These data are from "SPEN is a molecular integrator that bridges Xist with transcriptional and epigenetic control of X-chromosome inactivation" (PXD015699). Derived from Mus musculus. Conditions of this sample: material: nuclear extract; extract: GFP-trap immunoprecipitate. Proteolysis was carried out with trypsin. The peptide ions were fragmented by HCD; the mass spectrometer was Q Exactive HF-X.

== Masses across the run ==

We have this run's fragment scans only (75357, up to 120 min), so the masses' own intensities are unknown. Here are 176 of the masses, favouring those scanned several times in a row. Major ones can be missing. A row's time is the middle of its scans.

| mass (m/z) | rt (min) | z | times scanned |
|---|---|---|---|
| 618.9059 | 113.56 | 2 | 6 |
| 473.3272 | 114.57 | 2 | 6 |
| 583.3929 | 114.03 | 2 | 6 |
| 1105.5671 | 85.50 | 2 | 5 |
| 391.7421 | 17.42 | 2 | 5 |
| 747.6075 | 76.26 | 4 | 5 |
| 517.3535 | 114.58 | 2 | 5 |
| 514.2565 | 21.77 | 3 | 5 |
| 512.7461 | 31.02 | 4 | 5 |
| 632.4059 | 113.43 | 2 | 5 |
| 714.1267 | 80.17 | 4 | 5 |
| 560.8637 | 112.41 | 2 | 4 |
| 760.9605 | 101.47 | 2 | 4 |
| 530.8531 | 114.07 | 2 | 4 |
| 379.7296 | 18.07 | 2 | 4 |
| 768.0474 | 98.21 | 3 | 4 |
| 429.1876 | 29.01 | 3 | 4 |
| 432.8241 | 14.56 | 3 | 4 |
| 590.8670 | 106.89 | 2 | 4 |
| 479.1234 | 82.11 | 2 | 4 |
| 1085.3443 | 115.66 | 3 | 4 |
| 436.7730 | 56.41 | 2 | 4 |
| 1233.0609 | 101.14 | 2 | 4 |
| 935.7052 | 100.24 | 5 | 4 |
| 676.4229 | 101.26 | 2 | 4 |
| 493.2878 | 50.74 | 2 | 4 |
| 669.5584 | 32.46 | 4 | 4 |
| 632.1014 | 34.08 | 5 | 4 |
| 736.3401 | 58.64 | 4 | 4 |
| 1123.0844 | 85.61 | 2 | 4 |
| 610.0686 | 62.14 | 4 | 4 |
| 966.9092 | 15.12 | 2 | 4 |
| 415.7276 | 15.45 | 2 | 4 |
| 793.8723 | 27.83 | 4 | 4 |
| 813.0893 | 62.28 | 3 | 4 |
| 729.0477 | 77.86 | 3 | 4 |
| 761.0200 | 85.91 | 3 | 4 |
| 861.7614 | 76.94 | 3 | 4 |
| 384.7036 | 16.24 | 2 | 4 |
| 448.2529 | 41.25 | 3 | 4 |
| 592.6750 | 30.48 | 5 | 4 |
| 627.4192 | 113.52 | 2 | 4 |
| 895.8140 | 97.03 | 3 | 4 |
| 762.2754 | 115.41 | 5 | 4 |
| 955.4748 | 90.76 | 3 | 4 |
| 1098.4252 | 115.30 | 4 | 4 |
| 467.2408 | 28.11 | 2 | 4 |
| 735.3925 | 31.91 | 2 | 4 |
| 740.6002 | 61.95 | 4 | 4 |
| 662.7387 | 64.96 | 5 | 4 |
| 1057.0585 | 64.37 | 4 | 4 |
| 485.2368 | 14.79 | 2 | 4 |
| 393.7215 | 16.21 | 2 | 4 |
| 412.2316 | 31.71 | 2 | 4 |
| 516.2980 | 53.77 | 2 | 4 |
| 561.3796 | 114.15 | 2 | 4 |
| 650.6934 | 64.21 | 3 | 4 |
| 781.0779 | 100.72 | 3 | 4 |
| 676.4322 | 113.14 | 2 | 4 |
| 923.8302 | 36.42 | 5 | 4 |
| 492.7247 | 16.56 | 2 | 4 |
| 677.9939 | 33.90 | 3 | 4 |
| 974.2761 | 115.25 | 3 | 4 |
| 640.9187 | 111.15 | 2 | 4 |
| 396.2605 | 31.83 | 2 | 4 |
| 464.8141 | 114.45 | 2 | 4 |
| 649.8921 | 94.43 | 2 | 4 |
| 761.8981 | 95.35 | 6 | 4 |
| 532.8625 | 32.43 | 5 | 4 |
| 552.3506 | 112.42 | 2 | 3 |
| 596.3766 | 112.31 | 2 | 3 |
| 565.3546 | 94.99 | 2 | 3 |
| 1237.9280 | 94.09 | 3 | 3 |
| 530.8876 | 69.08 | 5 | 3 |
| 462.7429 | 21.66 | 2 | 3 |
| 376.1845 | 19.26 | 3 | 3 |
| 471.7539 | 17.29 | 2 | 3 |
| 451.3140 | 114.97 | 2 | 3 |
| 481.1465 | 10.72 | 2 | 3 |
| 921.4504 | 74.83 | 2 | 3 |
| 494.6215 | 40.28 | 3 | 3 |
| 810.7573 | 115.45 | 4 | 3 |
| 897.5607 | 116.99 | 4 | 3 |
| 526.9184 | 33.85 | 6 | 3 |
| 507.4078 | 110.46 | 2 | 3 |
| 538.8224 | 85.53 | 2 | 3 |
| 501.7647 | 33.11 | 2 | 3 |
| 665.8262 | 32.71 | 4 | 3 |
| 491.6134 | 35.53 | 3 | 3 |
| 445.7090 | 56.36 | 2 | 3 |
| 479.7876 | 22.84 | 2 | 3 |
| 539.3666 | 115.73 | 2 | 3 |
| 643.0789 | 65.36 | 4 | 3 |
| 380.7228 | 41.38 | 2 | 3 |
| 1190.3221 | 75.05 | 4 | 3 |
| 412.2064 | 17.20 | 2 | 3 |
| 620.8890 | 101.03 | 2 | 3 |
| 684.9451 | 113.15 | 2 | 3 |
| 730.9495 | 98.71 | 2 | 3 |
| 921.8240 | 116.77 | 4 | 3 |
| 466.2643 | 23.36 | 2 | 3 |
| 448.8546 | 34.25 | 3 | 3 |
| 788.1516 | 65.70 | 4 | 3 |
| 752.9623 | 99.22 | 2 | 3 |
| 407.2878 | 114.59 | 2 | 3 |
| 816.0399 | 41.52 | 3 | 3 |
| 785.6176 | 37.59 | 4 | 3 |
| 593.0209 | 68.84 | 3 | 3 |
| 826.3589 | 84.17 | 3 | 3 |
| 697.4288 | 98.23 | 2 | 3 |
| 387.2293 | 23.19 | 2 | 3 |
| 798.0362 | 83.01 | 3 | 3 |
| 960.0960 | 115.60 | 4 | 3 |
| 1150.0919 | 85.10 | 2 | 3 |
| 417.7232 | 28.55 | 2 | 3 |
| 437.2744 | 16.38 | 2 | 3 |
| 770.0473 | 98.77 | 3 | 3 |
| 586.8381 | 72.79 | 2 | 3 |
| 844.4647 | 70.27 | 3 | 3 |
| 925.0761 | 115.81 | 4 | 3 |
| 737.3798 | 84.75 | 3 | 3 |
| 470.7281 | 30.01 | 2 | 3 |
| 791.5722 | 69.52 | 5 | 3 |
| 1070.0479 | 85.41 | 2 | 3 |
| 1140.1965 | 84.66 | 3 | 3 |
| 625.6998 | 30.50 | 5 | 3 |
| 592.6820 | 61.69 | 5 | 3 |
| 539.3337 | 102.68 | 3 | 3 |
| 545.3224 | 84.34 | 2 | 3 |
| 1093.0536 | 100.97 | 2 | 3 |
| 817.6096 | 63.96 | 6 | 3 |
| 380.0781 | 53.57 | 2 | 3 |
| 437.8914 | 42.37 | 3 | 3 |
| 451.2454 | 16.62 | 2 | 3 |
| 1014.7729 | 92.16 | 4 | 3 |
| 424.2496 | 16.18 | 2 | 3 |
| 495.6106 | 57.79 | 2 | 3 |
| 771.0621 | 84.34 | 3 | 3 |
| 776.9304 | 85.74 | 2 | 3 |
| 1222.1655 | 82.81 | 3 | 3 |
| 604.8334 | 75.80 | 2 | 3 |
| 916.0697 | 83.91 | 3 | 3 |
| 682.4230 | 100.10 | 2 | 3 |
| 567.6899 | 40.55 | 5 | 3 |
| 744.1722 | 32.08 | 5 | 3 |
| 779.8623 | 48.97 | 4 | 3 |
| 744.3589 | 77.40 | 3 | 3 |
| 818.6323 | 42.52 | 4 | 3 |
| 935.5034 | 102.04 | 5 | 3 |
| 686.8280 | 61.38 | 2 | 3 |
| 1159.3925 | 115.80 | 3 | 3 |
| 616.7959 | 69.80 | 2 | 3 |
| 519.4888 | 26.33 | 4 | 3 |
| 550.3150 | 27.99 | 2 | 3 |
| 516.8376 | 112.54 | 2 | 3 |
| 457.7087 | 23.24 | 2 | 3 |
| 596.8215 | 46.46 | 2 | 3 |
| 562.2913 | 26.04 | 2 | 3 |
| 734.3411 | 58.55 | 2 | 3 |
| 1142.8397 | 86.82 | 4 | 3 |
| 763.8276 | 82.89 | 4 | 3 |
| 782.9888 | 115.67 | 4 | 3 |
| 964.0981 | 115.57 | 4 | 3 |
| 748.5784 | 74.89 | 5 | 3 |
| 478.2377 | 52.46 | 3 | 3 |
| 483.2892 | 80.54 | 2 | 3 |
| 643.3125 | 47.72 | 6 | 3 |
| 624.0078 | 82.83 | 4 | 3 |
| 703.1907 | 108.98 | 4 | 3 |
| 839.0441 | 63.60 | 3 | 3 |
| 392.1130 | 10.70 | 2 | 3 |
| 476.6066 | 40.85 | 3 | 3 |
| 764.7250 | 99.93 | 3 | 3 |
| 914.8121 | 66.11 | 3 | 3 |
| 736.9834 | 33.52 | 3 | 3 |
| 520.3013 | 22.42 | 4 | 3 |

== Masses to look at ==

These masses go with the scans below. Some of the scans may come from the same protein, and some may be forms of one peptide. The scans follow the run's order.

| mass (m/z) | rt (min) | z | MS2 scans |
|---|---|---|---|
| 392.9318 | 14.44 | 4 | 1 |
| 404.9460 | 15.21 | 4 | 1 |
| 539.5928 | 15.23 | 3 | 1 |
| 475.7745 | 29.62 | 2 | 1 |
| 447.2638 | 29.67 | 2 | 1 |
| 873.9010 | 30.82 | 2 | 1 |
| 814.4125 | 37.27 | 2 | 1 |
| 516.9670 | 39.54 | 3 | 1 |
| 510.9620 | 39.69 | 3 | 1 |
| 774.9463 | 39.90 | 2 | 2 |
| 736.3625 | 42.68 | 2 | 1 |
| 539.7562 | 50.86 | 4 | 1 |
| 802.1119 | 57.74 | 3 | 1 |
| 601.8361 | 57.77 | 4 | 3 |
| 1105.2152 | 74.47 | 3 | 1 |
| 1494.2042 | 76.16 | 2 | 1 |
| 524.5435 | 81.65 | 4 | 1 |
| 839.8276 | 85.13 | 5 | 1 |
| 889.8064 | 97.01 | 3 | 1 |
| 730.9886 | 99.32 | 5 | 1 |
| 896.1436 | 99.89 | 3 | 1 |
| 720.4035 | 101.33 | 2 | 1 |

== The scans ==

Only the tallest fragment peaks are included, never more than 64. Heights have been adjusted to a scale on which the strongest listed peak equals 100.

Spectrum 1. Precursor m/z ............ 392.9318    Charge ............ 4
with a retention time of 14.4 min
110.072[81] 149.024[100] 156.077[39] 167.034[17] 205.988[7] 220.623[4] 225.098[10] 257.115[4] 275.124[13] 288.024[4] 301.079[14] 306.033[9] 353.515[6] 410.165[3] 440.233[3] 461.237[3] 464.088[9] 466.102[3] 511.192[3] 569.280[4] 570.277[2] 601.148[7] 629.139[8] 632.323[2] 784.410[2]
Peak annotations:
m/z 110.072: imm. H
m/z 220.623: y3++
m/z 225.098: b2+
m/z 353.515: y8+++
m/z 440.233: y3+
m/z 461.237: y7++
m/z 511.192: b5+
m/z 569.280: y4+
m/z 784.410: y6+
Rank 1: SHGNDHHSKEHQR - confident
Source protein: AF4/FMR2 family member 4 (Aff4, Q9ESC8)

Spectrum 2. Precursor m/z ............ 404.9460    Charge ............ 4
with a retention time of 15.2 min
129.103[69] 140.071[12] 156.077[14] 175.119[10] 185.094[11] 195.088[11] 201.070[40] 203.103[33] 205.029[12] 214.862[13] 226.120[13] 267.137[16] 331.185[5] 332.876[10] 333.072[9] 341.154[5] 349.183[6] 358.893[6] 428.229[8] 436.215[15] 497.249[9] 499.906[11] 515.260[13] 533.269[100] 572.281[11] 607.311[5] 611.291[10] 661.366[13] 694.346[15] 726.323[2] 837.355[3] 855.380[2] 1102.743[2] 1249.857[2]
Peak annotations:
m/z 175.119: y1+
m/z 185.094: internal-PS
m/z 195.088: internal-GH
m/z 203.103: a2+
m/z 267.137: y5++
m/z 331.185: y6++
m/z 349.183: y3+
m/z 428.229: y8++
m/z 436.215: y4+
m/z 515.260: y10++
m/z 533.269: y5+
m/z 572.281: y11++
m/z 661.366: y6+
Rank 1: TEDKNSSGHKPSSSR - confident
Source protein: AF4/FMR2 family member 4 (Aff4, Q9ESC8)

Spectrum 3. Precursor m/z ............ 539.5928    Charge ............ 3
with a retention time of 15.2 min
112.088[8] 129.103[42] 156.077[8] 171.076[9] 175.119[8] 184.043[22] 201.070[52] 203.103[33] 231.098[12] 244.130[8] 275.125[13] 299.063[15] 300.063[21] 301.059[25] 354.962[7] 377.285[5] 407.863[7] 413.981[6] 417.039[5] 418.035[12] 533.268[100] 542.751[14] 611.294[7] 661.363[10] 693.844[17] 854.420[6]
Same neutral mass as scan 2, in a different charge state and at about the same time. Shared peaks include that scan's y1+, y5+ and y6+.
Peak annotations:
m/z 112.088: imm. R-NH3
m/z 175.119: y1+
m/z 203.103: a2+
m/z 231.098: b2+
m/z 244.130: internal-DK
m/z 533.268: y5+
m/z 542.751: b10++
m/z 661.363: y6+
m/z 693.844: y13++
Rank 1: TEDKNSSGHKPSSSR - probable
Source protein: AF4/FMR2 family member 4 (Aff4, Q9ESC8)

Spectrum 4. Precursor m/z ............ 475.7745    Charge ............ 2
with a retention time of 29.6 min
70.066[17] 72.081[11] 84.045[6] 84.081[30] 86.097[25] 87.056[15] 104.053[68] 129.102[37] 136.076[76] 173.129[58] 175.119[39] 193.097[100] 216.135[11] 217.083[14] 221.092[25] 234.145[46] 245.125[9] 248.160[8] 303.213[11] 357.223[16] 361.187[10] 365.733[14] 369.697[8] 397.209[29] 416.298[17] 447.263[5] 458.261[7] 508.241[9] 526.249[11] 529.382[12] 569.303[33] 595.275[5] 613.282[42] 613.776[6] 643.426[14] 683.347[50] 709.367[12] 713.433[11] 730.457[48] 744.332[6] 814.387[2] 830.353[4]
Peak annotations:
m/z 84.081: imm. K-NH3
m/z 86.097: imm. L/I
m/z 87.056: imm. N
m/z 136.076: imm. Y
m/z 175.119: y1+
m/z 193.097: a2+
m/z 221.092: b2+
m/z 303.213: y2+
m/z 357.223: y6-NH3++
m/z 365.733: y6++
m/z 416.298: y3+
m/z 447.263: y7++
m/z 529.382: y4+
m/z 643.426: y5+
m/z 713.433: y6-NH3+
m/z 730.457: y6+
Rank 1: GYSNLLKR - confident
Source protein: Probable ATP-dependent RNA helicase DDX5 (Ddx5, Q61656)
Likely interfering peptide: SIRPDNMSEYSK (3+, m/z 476.23): y2+ 234.145, y3+ 397.209, y4+ 526.249, b5+ 569.303, y5+ 613.282, b6+ 683.347, b7+ 814.387

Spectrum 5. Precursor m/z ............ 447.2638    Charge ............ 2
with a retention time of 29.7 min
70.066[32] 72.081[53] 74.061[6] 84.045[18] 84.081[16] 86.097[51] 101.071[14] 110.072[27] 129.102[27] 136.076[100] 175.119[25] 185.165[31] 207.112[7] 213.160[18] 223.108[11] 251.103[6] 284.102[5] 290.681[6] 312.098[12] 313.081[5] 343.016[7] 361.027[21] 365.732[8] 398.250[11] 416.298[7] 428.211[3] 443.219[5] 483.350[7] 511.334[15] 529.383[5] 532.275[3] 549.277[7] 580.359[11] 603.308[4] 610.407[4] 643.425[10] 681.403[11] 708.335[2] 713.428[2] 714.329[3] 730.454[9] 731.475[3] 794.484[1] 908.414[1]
Against scan 4, the neutral mass is about 57.02 Da lighter. Shared peaks include that scan's y1+, y3+, y4+, y5+, y6+ and y6++.
Peak annotations:
m/z 84.081: imm. K-NH3
m/z 86.097: imm. L/I
m/z 136.076: imm. Y
m/z 175.119: y1+
m/z 223.108: a2+
m/z 251.103: b2+
m/z 365.732: y6++
m/z 416.298: y3+
m/z 529.383: y4+
m/z 643.425: y5+
m/z 713.428: y6-NH3+
m/z 730.454: y6+
Rank 1: YSNLLKR - likely
Source protein: Probable ATP-dependent RNA helicase DDX5 (Ddx5, Q61656), if the peptide is right

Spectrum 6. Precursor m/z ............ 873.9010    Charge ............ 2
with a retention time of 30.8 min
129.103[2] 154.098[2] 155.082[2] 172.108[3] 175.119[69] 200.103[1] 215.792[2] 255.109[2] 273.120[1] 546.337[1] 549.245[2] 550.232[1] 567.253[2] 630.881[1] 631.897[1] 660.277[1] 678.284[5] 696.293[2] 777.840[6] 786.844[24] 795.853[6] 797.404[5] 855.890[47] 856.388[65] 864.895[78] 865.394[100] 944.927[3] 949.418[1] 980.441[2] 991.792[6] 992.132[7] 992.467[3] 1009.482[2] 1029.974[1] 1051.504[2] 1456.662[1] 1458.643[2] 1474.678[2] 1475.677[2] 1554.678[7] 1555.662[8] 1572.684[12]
Peak annotations:
m/z 175.119: y1+
m/z 273.120: y2-NH3+
m/z 549.245: y4-H2O+
m/z 567.253: y4+
m/z 678.284: y5-H2O+
m/z 696.293: y5+
m/z 777.840: b13-H2O++
m/z 786.844: b13++
m/z 864.895: p-H2O++
m/z 865.394: p-NH3++
m/z 949.418: y7-H2O+
m/z 1051.504: b9+
m/z 1554.678: b13-H2O+
m/z 1555.662: b13-NH3+
m/z 1572.684: b13+
Rank 1: GGFNTFRDRENYDR - possible
Source protein: Probable ATP-dependent RNA helicase DDX5 (Ddx5, Q61656), if the peptide is right

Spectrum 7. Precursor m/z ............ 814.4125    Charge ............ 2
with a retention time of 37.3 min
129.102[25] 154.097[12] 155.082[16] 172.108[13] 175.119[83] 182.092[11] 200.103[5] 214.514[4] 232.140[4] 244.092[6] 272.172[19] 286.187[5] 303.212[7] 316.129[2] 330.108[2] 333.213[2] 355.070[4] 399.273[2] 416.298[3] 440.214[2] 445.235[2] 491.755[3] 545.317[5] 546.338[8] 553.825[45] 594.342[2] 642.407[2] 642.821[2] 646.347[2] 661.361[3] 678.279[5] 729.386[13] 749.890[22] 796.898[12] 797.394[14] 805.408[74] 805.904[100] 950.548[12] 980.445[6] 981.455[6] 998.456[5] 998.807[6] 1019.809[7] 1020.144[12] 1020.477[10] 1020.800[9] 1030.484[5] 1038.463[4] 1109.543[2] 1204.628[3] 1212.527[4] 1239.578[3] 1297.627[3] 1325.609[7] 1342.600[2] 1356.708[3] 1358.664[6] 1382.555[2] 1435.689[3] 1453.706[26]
Compared with scan 4, this peptide measures about 677.28 Da heavier. Shared peaks include scan 4's y1+, y2+ and y3+.
Peak annotations:
m/z 175.119: y1+
m/z 244.092: b2+
m/z 286.187: y2-NH3+
m/z 303.212: y2+
m/z 399.273: y3-NH3+
m/z 416.298: y3+
m/z 545.317: y9-NH3++
m/z 553.825: y9++
m/z 678.279: b5+
m/z 749.890: y12++
m/z 805.408: p-H2O++
m/z 805.904: p-NH3++
m/z 950.548: y8+
m/z 1212.527: b10+
m/z 1325.609: b11+
m/z 1435.689: b12-H2O+
m/z 1453.706: b12+
Rank 1: ENYDRGYSNLLKR - confident
Source protein: Probable ATP-dependent RNA helicase DDX5 (Ddx5, Q61656)

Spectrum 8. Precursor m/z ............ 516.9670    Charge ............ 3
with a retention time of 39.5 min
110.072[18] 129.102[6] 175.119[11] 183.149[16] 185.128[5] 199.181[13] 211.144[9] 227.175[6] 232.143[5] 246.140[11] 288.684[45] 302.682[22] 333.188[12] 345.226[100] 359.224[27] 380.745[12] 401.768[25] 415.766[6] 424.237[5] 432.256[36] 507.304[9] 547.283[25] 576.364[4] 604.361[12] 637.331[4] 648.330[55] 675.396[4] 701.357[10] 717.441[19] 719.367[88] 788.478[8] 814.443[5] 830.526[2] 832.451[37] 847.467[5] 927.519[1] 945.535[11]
Peak annotations:
m/z 110.072: imm. H
m/z 175.119: y1+
m/z 183.149: internal-PI-CO
m/z 185.128: internal-IA
m/z 199.181: internal-IL-CO
m/z 211.144: internal-PI
m/z 227.175: internal-IL
m/z 246.140: b5++
m/z 302.682: b6++
m/z 333.188: y3+
m/z 359.224: b7++
m/z 415.766: b8++
m/z 432.256: y4+
m/z 547.283: y5+
m/z 576.364: a6+
m/z 604.361: b6+
m/z 648.330: y6+
m/z 701.357: y7-H2O+
m/z 717.441: b7+
m/z 719.367: y7+
m/z 814.443: y8-H2O+
m/z 830.526: b8+
m/z 832.451: y8+
m/z 927.519: y9-H2O+
m/z 945.535: y9+
Rank 1: HGKAPILIATDVASR - confident
Source protein: Probable ATP-dependent RNA helicase DDX5 (Ddx5, Q61656)

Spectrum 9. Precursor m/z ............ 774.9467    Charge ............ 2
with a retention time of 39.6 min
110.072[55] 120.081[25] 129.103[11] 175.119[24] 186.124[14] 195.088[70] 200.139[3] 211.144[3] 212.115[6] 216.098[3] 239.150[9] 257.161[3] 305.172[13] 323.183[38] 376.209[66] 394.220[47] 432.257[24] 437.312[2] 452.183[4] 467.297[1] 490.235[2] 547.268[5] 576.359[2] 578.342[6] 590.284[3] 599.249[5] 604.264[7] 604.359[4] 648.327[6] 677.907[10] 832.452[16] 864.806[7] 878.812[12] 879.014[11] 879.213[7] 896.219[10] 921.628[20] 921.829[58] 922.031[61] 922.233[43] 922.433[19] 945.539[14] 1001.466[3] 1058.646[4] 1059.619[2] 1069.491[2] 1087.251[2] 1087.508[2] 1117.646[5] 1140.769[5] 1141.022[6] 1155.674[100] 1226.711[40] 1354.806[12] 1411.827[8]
The same neutral mass as scan 8, at another charge and at about the same time. The peaks in common include scan 8's b6+, y1+, y4+, y6+, y8+ and y9+.
Peak annotations:
m/z 110.072: imm. H
m/z 175.119: y1+
m/z 186.124: internal-GK
m/z 195.088: b2+
m/z 200.139: internal-KA
m/z 211.144: internal-PI
m/z 257.161: internal-GKA
m/z 305.172: b3-H2O+
m/z 323.183: b3+
m/z 376.209: b4-H2O+
m/z 394.220: b4+
m/z 432.257: y4+
m/z 437.312: internal-PILI
m/z 576.359: a6+
m/z 578.342: y11++
m/z 604.359: b6+
m/z 648.327: y6+
m/z 677.907: y13++
m/z 832.452: y8+
m/z 945.539: y9+
m/z 1117.646: b11+
m/z 1155.674: y11+
m/z 1226.711: y12+
m/z 1354.806: y13+
m/z 1411.827: y14+
Rank 1: HGKAPILIATDVASR - confident
Source protein: Probable ATP-dependent RNA helicase DDX5 (Ddx5, Q61656)

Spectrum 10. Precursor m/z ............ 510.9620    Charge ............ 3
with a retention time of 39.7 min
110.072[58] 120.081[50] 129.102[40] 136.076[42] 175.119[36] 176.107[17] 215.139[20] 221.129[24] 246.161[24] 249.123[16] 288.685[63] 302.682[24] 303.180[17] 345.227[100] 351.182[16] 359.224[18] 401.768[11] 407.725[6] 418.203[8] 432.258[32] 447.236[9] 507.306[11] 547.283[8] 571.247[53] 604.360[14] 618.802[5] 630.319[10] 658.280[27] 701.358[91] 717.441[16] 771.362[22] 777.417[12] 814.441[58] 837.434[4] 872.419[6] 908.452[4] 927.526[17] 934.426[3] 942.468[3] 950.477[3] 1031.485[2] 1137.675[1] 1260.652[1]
Against scan 9, this peptide measures about 18.01 Da lighter. Recurring here: that scan's b6+, y1+ and y4+. Moved by the same mass: that scan's y6+ to 630.319, y8+ to 814.441, y9+ to 927.526.
Peak annotations:
m/z 110.072: imm. H
m/z 175.119: y1+
m/z 302.682: b6++
m/z 351.182: y7++
m/z 359.224: b7++
m/z 407.725: y8++
m/z 432.258: y4+
m/z 547.283: y5+
m/z 604.360: b6+
m/z 630.319: y6+
m/z 701.358: y7+
m/z 717.441: b7+
m/z 814.441: y8+
m/z 927.526: y9+
Rank 1: HGKAPILIAT(-18.01)DVASR - probable
Source protein: Probable ATP-dependent RNA helicase DDX5 (Ddx5, Q61656)

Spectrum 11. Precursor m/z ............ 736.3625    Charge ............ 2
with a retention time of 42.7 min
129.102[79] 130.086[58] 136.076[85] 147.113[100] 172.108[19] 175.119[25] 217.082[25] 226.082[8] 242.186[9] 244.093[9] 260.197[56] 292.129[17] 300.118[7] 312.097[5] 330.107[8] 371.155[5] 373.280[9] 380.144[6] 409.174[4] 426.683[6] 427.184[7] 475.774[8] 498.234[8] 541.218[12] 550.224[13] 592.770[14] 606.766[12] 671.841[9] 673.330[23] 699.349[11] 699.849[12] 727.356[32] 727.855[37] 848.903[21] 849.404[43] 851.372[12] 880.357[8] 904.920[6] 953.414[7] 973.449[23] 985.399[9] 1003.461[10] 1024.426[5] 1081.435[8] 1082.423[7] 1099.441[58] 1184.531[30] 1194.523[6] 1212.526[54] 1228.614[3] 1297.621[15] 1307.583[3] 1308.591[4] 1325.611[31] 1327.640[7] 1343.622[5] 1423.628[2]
Relative to scan 7, the neutral mass is about 156.10 Da lighter. Shared peaks include scan 7's b2+, b10+ and b11+. Shifted by that mass, divided by the ion's charge: that scan's y2+ to 147.113 (y1+ here), y3+ to 260.197 (y2+ here), y9++ to 475.774 (y8++ here), y12++ to 671.841 (y11++ here).
Peak annotations:
m/z 129.102: y1-H2O+
m/z 130.086: y1-NH3+
m/z 136.076: imm. Y
m/z 147.113: y1+
m/z 226.082: b2-H2O+
m/z 242.186: y2-H2O+
m/z 244.093: b2+
m/z 260.197: y2+
m/z 373.280: y3+
m/z 475.774: y8++
m/z 541.218: b9-H2O++
m/z 550.224: b9++
m/z 606.766: b10++
m/z 671.841: y11++
m/z 727.356: p-H2O++
m/z 727.855: p-NH3++
m/z 880.357: b7-H2O+
m/z 985.399: b8+
m/z 1081.435: b9-H2O+
m/z 1082.423: b9-NH3+
m/z 1099.441: b9+
m/z 1184.531: a10+
m/z 1194.523: b10-H2O+
m/z 1212.526: b10+
m/z 1297.621: a11+
m/z 1308.591: b11-NH3+
m/z 1325.611: b11+
Rank 1: ENYDRGYSNLLK - confident
Source protein: Probable ATP-dependent RNA helicase DDX5 (Ddx5, Q61656)

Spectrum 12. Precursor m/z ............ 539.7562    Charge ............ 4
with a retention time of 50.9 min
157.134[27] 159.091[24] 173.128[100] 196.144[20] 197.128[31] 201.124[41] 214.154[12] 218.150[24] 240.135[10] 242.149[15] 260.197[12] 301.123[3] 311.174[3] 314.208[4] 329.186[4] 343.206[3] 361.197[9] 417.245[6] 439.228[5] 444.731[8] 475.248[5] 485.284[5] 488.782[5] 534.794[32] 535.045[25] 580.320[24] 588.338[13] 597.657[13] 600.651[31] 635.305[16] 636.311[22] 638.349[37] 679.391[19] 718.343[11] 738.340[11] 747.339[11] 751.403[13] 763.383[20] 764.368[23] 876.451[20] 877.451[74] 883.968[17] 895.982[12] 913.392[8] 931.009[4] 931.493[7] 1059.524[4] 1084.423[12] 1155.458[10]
Peak annotations:
m/z 157.134: a2+
m/z 201.124: y2-NH3+
m/z 218.150: y2+
m/z 329.186: y3-H2O+
m/z 444.731: y7++
m/z 475.248: y4+
m/z 588.338: y5+
m/z 718.343: b6+
m/z 751.403: y6+
Rank 1: LAFDDRNYSADHYLQEAK - probable
Source protein: AF4/FMR2 family member 4 (Aff4, Q9ESC8)

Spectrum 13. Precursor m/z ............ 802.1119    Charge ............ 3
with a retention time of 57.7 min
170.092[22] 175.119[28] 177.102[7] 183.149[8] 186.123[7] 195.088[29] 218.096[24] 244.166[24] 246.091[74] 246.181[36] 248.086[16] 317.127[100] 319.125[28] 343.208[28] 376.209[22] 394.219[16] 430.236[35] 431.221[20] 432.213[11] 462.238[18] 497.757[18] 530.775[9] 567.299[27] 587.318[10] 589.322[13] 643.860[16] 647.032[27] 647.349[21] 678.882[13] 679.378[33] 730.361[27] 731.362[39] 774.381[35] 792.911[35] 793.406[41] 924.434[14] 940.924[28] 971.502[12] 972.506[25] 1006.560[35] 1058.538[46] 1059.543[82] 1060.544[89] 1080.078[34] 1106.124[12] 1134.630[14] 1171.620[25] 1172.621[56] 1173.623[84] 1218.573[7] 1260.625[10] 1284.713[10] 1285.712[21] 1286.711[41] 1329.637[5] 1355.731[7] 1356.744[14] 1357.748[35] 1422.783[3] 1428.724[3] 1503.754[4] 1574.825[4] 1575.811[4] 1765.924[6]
Relative to scan 9, this peptide measures about 855.44 Da heavier. Recurring here: that scan's b2+ and b4+. Moved by the same mass: scan 9's y6+ to 1503.754 (y14+ here).
Peak annotations:
m/z 195.088: b2+
m/z 246.181: y2+
m/z 376.209: b4-H2O+
m/z 394.219: b4+
m/z 589.322: y5+
m/z 678.882: b14-H2O++
m/z 679.378: b14-NH3++
m/z 1080.078: b21++
m/z 1356.744: b14-H2O+
m/z 1357.748: b14-NH3+
m/z 1503.754: y14+
m/z 1574.825: y15+
Rank 1: HGKAPILIATDVASRGLDVEDVK - probable
Source protein: Probable ATP-dependent RNA helicase DDX5 (Ddx5, Q61656)
Likely interfering peptide: NMALLSQLYHSPAR (2+, m/z 800.92): y1+ 175.119, b2+ 246.091, b3+ 317.127, y3+ 343.208, y5+ 567.299, y6+ 730.361, y8+ 971.502, y9+ 1058.538, y10+ 1171.620, y11+ 1284.713

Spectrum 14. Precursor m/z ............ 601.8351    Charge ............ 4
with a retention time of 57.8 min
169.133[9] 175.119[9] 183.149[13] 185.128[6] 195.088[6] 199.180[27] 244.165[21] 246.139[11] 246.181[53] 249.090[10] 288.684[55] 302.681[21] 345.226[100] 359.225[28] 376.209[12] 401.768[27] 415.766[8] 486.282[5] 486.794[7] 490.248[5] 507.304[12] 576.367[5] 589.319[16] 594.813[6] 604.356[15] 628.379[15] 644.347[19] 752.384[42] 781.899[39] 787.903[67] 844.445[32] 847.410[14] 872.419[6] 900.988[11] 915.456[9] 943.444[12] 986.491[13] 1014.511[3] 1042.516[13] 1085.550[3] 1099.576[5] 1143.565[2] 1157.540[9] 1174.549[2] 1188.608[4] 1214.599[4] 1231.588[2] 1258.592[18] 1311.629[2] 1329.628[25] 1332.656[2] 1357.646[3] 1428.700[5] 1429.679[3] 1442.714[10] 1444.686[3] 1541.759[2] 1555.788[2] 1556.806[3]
The same neutral mass as scan 13, at another charge and at about the same time. Shared peaks include scan 13's b2+, y2+ and y5+.
Peak annotations:
m/z 185.128: internal-IA
m/z 195.088: b2+
m/z 246.139: b5++
m/z 246.181: y2+
m/z 302.681: b6++
m/z 359.225: b7++
m/z 376.209: b4-H2O+
m/z 415.766: b8++
m/z 490.248: y4+
m/z 589.319: y5+
m/z 594.813: y11++
m/z 604.356: b6+
m/z 644.347: y12++
m/z 752.384: y14++
m/z 787.903: y15++
m/z 844.445: y16++
m/z 900.988: y17++
m/z 1099.576: y10-H2O+
Rank 1: HGKAPILIATDVASRGLDVEDVK - confident
Source protein: Probable ATP-dependent RNA helicase DDX5 (Ddx5, Q61656)

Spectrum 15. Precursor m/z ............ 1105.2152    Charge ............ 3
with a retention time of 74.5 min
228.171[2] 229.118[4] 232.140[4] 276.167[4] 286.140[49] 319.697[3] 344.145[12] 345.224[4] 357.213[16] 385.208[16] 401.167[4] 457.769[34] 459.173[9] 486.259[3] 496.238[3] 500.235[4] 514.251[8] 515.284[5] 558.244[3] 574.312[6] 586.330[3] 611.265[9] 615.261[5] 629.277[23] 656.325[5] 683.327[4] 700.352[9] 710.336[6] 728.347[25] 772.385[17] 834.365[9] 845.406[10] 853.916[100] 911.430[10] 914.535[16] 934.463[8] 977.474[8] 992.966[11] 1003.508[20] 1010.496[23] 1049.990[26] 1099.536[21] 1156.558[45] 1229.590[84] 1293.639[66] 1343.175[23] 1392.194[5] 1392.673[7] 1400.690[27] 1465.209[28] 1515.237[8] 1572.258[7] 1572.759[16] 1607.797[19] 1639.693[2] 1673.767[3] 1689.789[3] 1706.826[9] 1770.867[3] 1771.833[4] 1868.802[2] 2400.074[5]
Peak annotations:
m/z 228.171: internal-VK
m/z 229.118: internal-LD
m/z 232.140: y2+
m/z 286.140: b3+
m/z 319.697: y5++
m/z 344.145: internal-DVE
m/z 345.224: y3+
m/z 357.213: a4+
m/z 385.208: b4+
m/z 457.769: y7++
m/z 459.173: internal-DVED
m/z 486.259: a5+
m/z 496.238: b5-H2O+
m/z 514.251: b5+
m/z 515.284: y8++
m/z 611.265: b6-H2O+
m/z 629.277: b6+
m/z 700.352: a7+
m/z 710.336: b7-H2O+
m/z 728.347: b7+
m/z 772.385: y13++
m/z 845.406: y14-NH3++
m/z 853.916: y14++
m/z 911.430: y15++
m/z 914.535: y7+
m/z 934.463: b16++
m/z 992.966: y16++
m/z 1003.508: b9+
m/z 1049.990: y17++
m/z 1099.536: p-NH3+++
m/z 1229.590: y20++
m/z 1293.639: y21++
m/z 1343.175: y22++
m/z 1400.690: y23++
m/z 1465.209: y24++
m/z 1572.258: y26++
m/z 1572.759: y26++ M+1
m/z 1607.797: b14+
m/z 1689.789: y14-NH3+
m/z 1706.826: y14+
m/z 1770.867: b15+
m/z 2400.074: b21+
Rank 1: GLDVEDVKFVINYDYPNSSEDYIHRIGR - probable
Source protein: Probable ATP-dependent RNA helicase DDX5 (Ddx5, Q61656)

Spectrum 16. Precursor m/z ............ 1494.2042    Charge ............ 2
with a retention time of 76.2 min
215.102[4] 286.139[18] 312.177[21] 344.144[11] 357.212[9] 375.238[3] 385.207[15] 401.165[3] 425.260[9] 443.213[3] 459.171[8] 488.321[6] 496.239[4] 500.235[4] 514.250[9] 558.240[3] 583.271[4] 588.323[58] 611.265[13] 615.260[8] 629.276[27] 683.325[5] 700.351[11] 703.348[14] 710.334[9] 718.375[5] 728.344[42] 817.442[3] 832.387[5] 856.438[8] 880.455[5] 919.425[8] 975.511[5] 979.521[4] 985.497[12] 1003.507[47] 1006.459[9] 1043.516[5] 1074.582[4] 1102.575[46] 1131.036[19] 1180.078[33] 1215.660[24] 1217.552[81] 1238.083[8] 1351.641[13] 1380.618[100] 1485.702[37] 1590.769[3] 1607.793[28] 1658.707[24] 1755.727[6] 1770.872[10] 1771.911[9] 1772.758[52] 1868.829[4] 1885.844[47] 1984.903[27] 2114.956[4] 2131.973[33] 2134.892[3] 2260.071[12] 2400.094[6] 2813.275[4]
Against scan 15, the neutral mass is about 326.23 Da lighter. Recurring here: scan 15's b3+, b4+, b5+, b6+, b7+, b9+, b14+ and b21+. Shifted by that mass, divided by the ion's charge: that scan's y14+ to 1380.618 (y11+ here), y22++ to 1180.078 (y19++ here).
Peak annotations:
m/z 215.102: internal-DV
m/z 286.139: b3+
m/z 312.177: y2+
m/z 344.144: internal-DVE
m/z 357.212: a4+
m/z 375.238: internal-VKF
m/z 385.207: b4+
m/z 425.260: y3+
m/z 443.213: internal-VEDV
m/z 459.171: internal-DVED
m/z 488.321: internal-KFVI
m/z 496.239: b5-H2O+
m/z 514.250: b5+
m/z 588.323: y4+
m/z 611.265: b6-H2O+
m/z 629.276: b6+
m/z 700.351: a7+
m/z 703.348: y5+
m/z 710.334: b7-H2O+
m/z 728.344: b7+
m/z 832.387: y6+
m/z 856.438: b8+
m/z 919.425: y7+
m/z 975.511: a9+
m/z 985.497: b9-H2O+
m/z 1003.507: b9+
m/z 1006.459: y8+
m/z 1074.582: a10+
m/z 1102.575: b10+
m/z 1180.078: y19++
m/z 1215.660: b11+
m/z 1217.552: y10+
m/z 1351.641: y22++
m/z 1380.618: y11+
m/z 1485.702: p-NH3++
m/z 1590.769: b14-NH3+
m/z 1607.793: b14+
m/z 1658.707: y13+
m/z 1755.727: y14-NH3+
m/z 1772.758: y14+
m/z 1885.844: y15+
m/z 1984.903: y16+
m/z 2114.956: y17-NH3+
m/z 2131.973: y17+
m/z 2260.071: y18+
m/z 2400.094: b21+
m/z 2813.275: b24+
Rank 1: GLDVEDVKFVINYDYPNSSEDYIHR - confident
Source protein: Probable ATP-dependent RNA helicase DDX5 (Ddx5, Q61656)

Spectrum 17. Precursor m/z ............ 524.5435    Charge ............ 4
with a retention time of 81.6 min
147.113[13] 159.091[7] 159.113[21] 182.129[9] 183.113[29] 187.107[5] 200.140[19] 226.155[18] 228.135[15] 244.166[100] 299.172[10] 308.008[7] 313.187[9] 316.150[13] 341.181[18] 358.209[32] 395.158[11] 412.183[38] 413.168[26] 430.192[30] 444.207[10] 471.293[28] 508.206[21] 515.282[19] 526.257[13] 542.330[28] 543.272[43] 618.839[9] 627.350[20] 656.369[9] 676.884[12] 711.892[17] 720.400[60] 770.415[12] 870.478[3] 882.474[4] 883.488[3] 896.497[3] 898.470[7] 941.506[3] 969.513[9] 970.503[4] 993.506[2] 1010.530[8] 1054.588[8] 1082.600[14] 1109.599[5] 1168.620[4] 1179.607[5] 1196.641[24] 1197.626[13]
Peak annotations:
m/z 147.113: y1+
m/z 159.113: internal-VS-CO
m/z 187.107: internal-VS
m/z 200.140: a2+
m/z 226.155: y2-H2O+
m/z 228.135: b2+
m/z 244.166: y2+
m/z 299.172: internal-AIN
m/z 313.187: internal-QAI
m/z 316.150: internal-SDL
m/z 341.181: y3-NH3+
m/z 358.209: y3+
m/z 412.183: b4-H2O+
m/z 413.168: b4-NH3+
m/z 430.192: b4+
m/z 471.293: y4+
m/z 515.282: a5+
m/z 526.257: b5-NH3+
m/z 542.330: y5+
m/z 543.272: b5+
m/z 618.839: y11-NH3++
m/z 627.350: y11++
m/z 656.369: b6+
m/z 676.884: y12++
m/z 711.892: y13-NH3++
m/z 720.400: y13++
Rank 1: QVSDLISVLREANQAINPK - confident
Source protein: Probable ATP-dependent RNA helicase DDX5 (Ddx5, Q61656)

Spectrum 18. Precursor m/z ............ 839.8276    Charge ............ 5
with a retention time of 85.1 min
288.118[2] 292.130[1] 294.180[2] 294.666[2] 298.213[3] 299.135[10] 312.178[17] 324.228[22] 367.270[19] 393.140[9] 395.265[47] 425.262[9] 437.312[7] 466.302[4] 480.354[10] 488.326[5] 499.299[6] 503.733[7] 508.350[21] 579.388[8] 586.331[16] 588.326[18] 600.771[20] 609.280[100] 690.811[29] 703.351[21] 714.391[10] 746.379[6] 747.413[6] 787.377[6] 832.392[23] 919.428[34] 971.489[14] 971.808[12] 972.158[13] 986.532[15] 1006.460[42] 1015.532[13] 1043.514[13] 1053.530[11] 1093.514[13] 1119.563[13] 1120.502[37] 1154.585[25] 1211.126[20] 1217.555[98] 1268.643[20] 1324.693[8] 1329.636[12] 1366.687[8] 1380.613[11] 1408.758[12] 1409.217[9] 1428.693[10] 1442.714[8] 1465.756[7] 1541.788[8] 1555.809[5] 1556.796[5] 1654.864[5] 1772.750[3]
Compared with scan 16, the neutral mass is about 1207.71 Da heavier. Shared peaks include that scan's y4+, y5+, y6+, y7+, y8+, y10+, y11+ and y14+.
Peak annotations:
m/z 288.118: internal-ATD
m/z 294.666: y4++
m/z 298.213: internal-LIA
m/z 299.135: internal-PNS
m/z 312.178: y2+
m/z 324.228: internal-PIL
m/z 367.270: a4+
m/z 393.140: internal-NYD
m/z 395.265: b4+
m/z 425.262: y3+
m/z 437.312: internal-PILI
m/z 480.354: a5+
m/z 488.326: internal-KFVI
m/z 503.733: y8++
m/z 508.350: b5+
m/z 579.388: b6+
m/z 588.326: y4+
m/z 600.771: y10-NH3++
m/z 609.280: y10++
m/z 690.811: y11++
m/z 703.351: y5+
m/z 747.413: b15++
m/z 832.392: y6+
m/z 919.428: y7+
m/z 1006.460: y8+
m/z 1120.502: y9+
m/z 1217.555: y10+
m/z 1380.613: y11+
m/z 1772.750: y14+
Rank 1: APILIATDVASRGLDVEDVKFVINYDYPNSSEDYIHR - probable
Source protein: Probable ATP-dependent RNA helicase DDX5 (Ddx5, Q61656)

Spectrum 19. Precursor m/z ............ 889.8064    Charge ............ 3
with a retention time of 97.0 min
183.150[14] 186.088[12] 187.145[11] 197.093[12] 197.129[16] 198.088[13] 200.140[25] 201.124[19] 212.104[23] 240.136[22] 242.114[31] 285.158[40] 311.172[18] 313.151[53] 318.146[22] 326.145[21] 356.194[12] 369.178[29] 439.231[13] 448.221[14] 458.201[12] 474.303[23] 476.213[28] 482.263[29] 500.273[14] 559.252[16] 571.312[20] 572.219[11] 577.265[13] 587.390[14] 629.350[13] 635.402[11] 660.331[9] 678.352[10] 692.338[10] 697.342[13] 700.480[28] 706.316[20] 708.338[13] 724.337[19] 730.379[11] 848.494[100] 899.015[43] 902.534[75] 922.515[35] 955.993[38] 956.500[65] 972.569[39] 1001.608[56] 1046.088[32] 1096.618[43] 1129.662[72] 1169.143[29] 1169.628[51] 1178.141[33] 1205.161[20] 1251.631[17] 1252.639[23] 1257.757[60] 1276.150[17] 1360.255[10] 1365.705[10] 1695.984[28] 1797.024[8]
Peak annotations:
m/z 201.124: internal-IS
m/z 212.104: internal-PN
m/z 242.114: b3+
m/z 285.158: a4+
m/z 313.151: b4+
m/z 326.145: internal-PNN
m/z 439.231: internal-PNNI
m/z 448.221: a5+
m/z 458.201: b5-H2O+
m/z 474.303: y4+
m/z 476.213: b5+
m/z 559.252: b6-H2O+
m/z 577.265: b6+
m/z 587.390: y5+
m/z 700.480: y6+
m/z 706.316: b7-H2O+
m/z 724.337: b7+
m/z 848.494: y15++
m/z 899.015: y16++
m/z 902.534: y8+
m/z 1001.608: y9+
m/z 1046.088: y18++
m/z 1096.618: y19++
m/z 1129.662: y10+
m/z 1169.143: y20-H2O++
m/z 1169.628: y20-NH3++
m/z 1178.141: y20++
m/z 1205.161: y21-NH3++
m/z 1257.757: y11+
m/z 1695.984: y15+
m/z 1797.024: y16+
Rank 1: T(-18.01)GTAYTFFTPNNIKQVSDLISVLR - possible; else TGT(-18.01)AYTFFTPNNIKQVSDLISVLR - possible
Source protein: Probable ATP-dependent RNA helicase DDX5 (Ddx5, Q61656)

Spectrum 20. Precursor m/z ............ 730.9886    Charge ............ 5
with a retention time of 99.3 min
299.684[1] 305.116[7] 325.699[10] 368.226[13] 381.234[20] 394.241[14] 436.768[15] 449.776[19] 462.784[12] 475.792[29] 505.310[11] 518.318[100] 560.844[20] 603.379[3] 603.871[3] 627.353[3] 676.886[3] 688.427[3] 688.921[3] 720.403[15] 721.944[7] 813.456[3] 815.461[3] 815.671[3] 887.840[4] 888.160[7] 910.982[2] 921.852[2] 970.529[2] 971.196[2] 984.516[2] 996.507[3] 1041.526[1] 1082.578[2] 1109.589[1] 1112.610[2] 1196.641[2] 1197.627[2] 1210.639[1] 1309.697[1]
Relative to scan 17, the neutral mass is about 1555.76 Da heavier. Shared peaks include that scan's y11++, y12++ and y13++.
Peak annotations:
m/z 627.353: y11++
m/z 676.886: y12++
m/z 720.403: y13++
m/z 887.840: y24+++
m/z 970.529: y26+++
m/z 984.516: y9+
m/z 1041.526: b19-NH3++
Rank 1: TGTAYTFFTPNNIKQVSDLISVLREANQAINPK - possible
Source protein: Probable ATP-dependent RNA helicase DDX5 (Ddx5, Q61656), if the peptide is right

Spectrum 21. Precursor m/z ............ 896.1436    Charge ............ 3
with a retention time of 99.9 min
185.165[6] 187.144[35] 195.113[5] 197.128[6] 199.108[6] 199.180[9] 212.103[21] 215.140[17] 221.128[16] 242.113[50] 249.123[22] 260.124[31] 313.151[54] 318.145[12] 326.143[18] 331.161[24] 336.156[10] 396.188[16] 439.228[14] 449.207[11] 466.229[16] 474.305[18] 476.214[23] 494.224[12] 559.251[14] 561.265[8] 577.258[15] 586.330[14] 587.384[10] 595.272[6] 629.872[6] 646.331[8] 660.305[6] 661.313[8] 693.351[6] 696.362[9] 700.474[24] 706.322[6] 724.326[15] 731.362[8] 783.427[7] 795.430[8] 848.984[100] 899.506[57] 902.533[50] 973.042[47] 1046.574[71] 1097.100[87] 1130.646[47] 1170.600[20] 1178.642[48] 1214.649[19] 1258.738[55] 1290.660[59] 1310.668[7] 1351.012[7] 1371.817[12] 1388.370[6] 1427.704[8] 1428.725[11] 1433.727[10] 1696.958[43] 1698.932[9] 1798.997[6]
Peak annotations:
m/z 199.108: internal-TP
m/z 212.103: internal-PN
m/z 221.128: internal-TF-CO
m/z 242.113: b3-H2O+
m/z 249.123: internal-TF
m/z 260.124: b3+
m/z 313.151: b4-H2O+
m/z 318.145: internal-TAY-H2O
m/z 326.143: internal-PNN
m/z 331.161: b4+
m/z 336.156: internal-TAY
m/z 439.228: internal-PNNI
m/z 466.229: a5+
m/z 474.305: y4+
m/z 476.214: b5-H2O+
m/z 494.224: b5+
m/z 577.258: b6-H2O+
m/z 587.384: y5+
m/z 595.272: b6+
m/z 629.872: y11++
m/z 700.474: y6+
m/z 724.326: b7-H2O+
m/z 848.984: y15++
m/z 899.506: y16++
m/z 902.533: y8+
m/z 973.042: y17++
m/z 1046.574: y18++
m/z 1097.100: y19++
m/z 1130.646: y10+
m/z 1178.642: y20++
m/z 1258.738: y11+
m/z 1371.817: y12+
m/z 1696.958: y15+
Rank 1: TGTAYTFFTPNNIKQ(+0.98)VSDLISVLR - confident
Source protein: Probable ATP-dependent RNA helicase DDX5 (Ddx5, Q61656)

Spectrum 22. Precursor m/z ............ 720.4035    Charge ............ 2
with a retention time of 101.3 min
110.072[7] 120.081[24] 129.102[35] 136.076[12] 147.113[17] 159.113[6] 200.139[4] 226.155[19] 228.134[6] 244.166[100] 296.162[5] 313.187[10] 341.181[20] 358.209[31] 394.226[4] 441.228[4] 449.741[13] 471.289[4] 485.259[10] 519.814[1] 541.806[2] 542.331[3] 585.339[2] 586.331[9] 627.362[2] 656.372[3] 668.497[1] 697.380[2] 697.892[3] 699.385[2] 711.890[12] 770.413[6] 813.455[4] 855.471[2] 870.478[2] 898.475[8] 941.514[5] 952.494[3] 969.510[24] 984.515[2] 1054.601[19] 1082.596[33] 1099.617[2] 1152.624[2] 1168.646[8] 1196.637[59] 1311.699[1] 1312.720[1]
Against scan 17, this peptide measures about 655.35 Da lighter. Shared peaks include that scan's y1+, y2+, y3+, y4+ and y5+.
Peak annotations:
m/z 129.102: y1-H2O+
m/z 147.113: y1+
m/z 159.113: a2+
m/z 200.139: internal-IN-CO
m/z 226.155: y2-H2O+
m/z 228.134: internal-IN
m/z 244.166: y2+
m/z 313.187: internal-QAI
m/z 341.181: y3-NH3+
m/z 358.209: y3+
m/z 441.228: b8-NH3++
m/z 449.741: b8++
m/z 471.289: y4+
m/z 485.259: b9++
m/z 541.806: b10++
m/z 542.331: y5+
m/z 585.339: b5+
m/z 656.372: b6+
m/z 711.890: p-NH3++
m/z 770.413: b7+
m/z 855.471: y8+
m/z 870.478: a8+
m/z 898.475: b8+
m/z 941.514: a9+
m/z 952.494: b9-NH3+
m/z 969.510: b9+
m/z 984.515: y9+
m/z 1054.601: a10+
m/z 1082.596: b10+
m/z 1168.646: a11+
m/z 1196.637: b11+
Rank 1: SVLREANQAINPK - confident
Source protein: Probable ATP-dependent RNA helicase DDX5 (Ddx5, Q61656)

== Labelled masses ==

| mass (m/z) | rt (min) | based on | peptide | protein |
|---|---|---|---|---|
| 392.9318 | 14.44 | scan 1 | SHGNDHHSKEHQR | Aff4 |
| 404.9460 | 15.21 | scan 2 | TEDKNSSGHKPSSSR | Aff4 |
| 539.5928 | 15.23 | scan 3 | TEDKNSSGHKPSSSR | Aff4 |
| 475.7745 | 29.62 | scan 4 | GYSNLLKR | Ddx5 |
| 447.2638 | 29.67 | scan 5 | YSNLLKR (uncertain) | Ddx5, if the peptide is right |
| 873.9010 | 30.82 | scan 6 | GGFNTFRDRENYDR (uncertain) | Ddx5, if the peptide is right |
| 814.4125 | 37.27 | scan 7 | ENYDRGYSNLLKR | Ddx5 |
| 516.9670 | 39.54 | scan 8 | HGKAPILIATDVASR | Ddx5 |
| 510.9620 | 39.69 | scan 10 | HGKAPILIAT(-18.01)DVASR | Ddx5 |
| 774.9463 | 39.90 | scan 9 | HGKAPILIATDVASR | Ddx5 |
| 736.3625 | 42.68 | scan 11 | ENYDRGYSNLLK | Ddx5 |
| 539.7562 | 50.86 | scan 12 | LAFDDRNYSADHYLQEAK | Aff4 |
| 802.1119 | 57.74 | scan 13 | HGKAPILIATDVASRGLDVEDVK | Ddx5 |
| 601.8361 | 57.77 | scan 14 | HGKAPILIATDVASRGLDVEDVK | Ddx5 |
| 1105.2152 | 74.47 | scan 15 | GLDVEDVKFVINYDYPNSSEDYIHRIGR | Ddx5 |
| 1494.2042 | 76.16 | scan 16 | GLDVEDVKFVINYDYPNSSEDYIHR | Ddx5 |
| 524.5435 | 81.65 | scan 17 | QVSDLISVLREANQAINPK | Ddx5 |
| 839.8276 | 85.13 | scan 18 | APILIATDVASRGLDVEDVKFVINYDYPNSSEDYIHR | Ddx5 |
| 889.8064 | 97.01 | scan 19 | T(-18.01)GTAYTFFTPNNIKQVSDLISVLR (site uncertain) | Ddx5 |
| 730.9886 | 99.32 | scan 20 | TGTAYTFFTPNNIKQVSDLISVLREANQAINPK (uncertain) | Ddx5, if the peptide is right |
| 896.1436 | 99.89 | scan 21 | TGTAYTFFTPNNIKQ(+0.98)VSDLISVLR | Ddx5 |
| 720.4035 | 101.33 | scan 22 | SVLREANQAINPK | Ddx5 |

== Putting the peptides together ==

- Scans 1, 2, 3 and 12: 3 peptides of AF4/FMR2 family member 4 (Aff4, Q9ESC8). These scans cover residues 192-204, 779-793 and 903-920 of its 1160 residues.
- Scans 4, 7, 8, 9, 10, 11, 13, 14, 15, 16, 17, 18, 19, 21 and 22: 11 peptides of Probable ATP-dependent RNA helicase DDX5 (Ddx5, Q61656). These scans cover residues 389-431, 438-470 and 512-524 of its 614 residues. Scans 5, 6 and 20 may belong here too.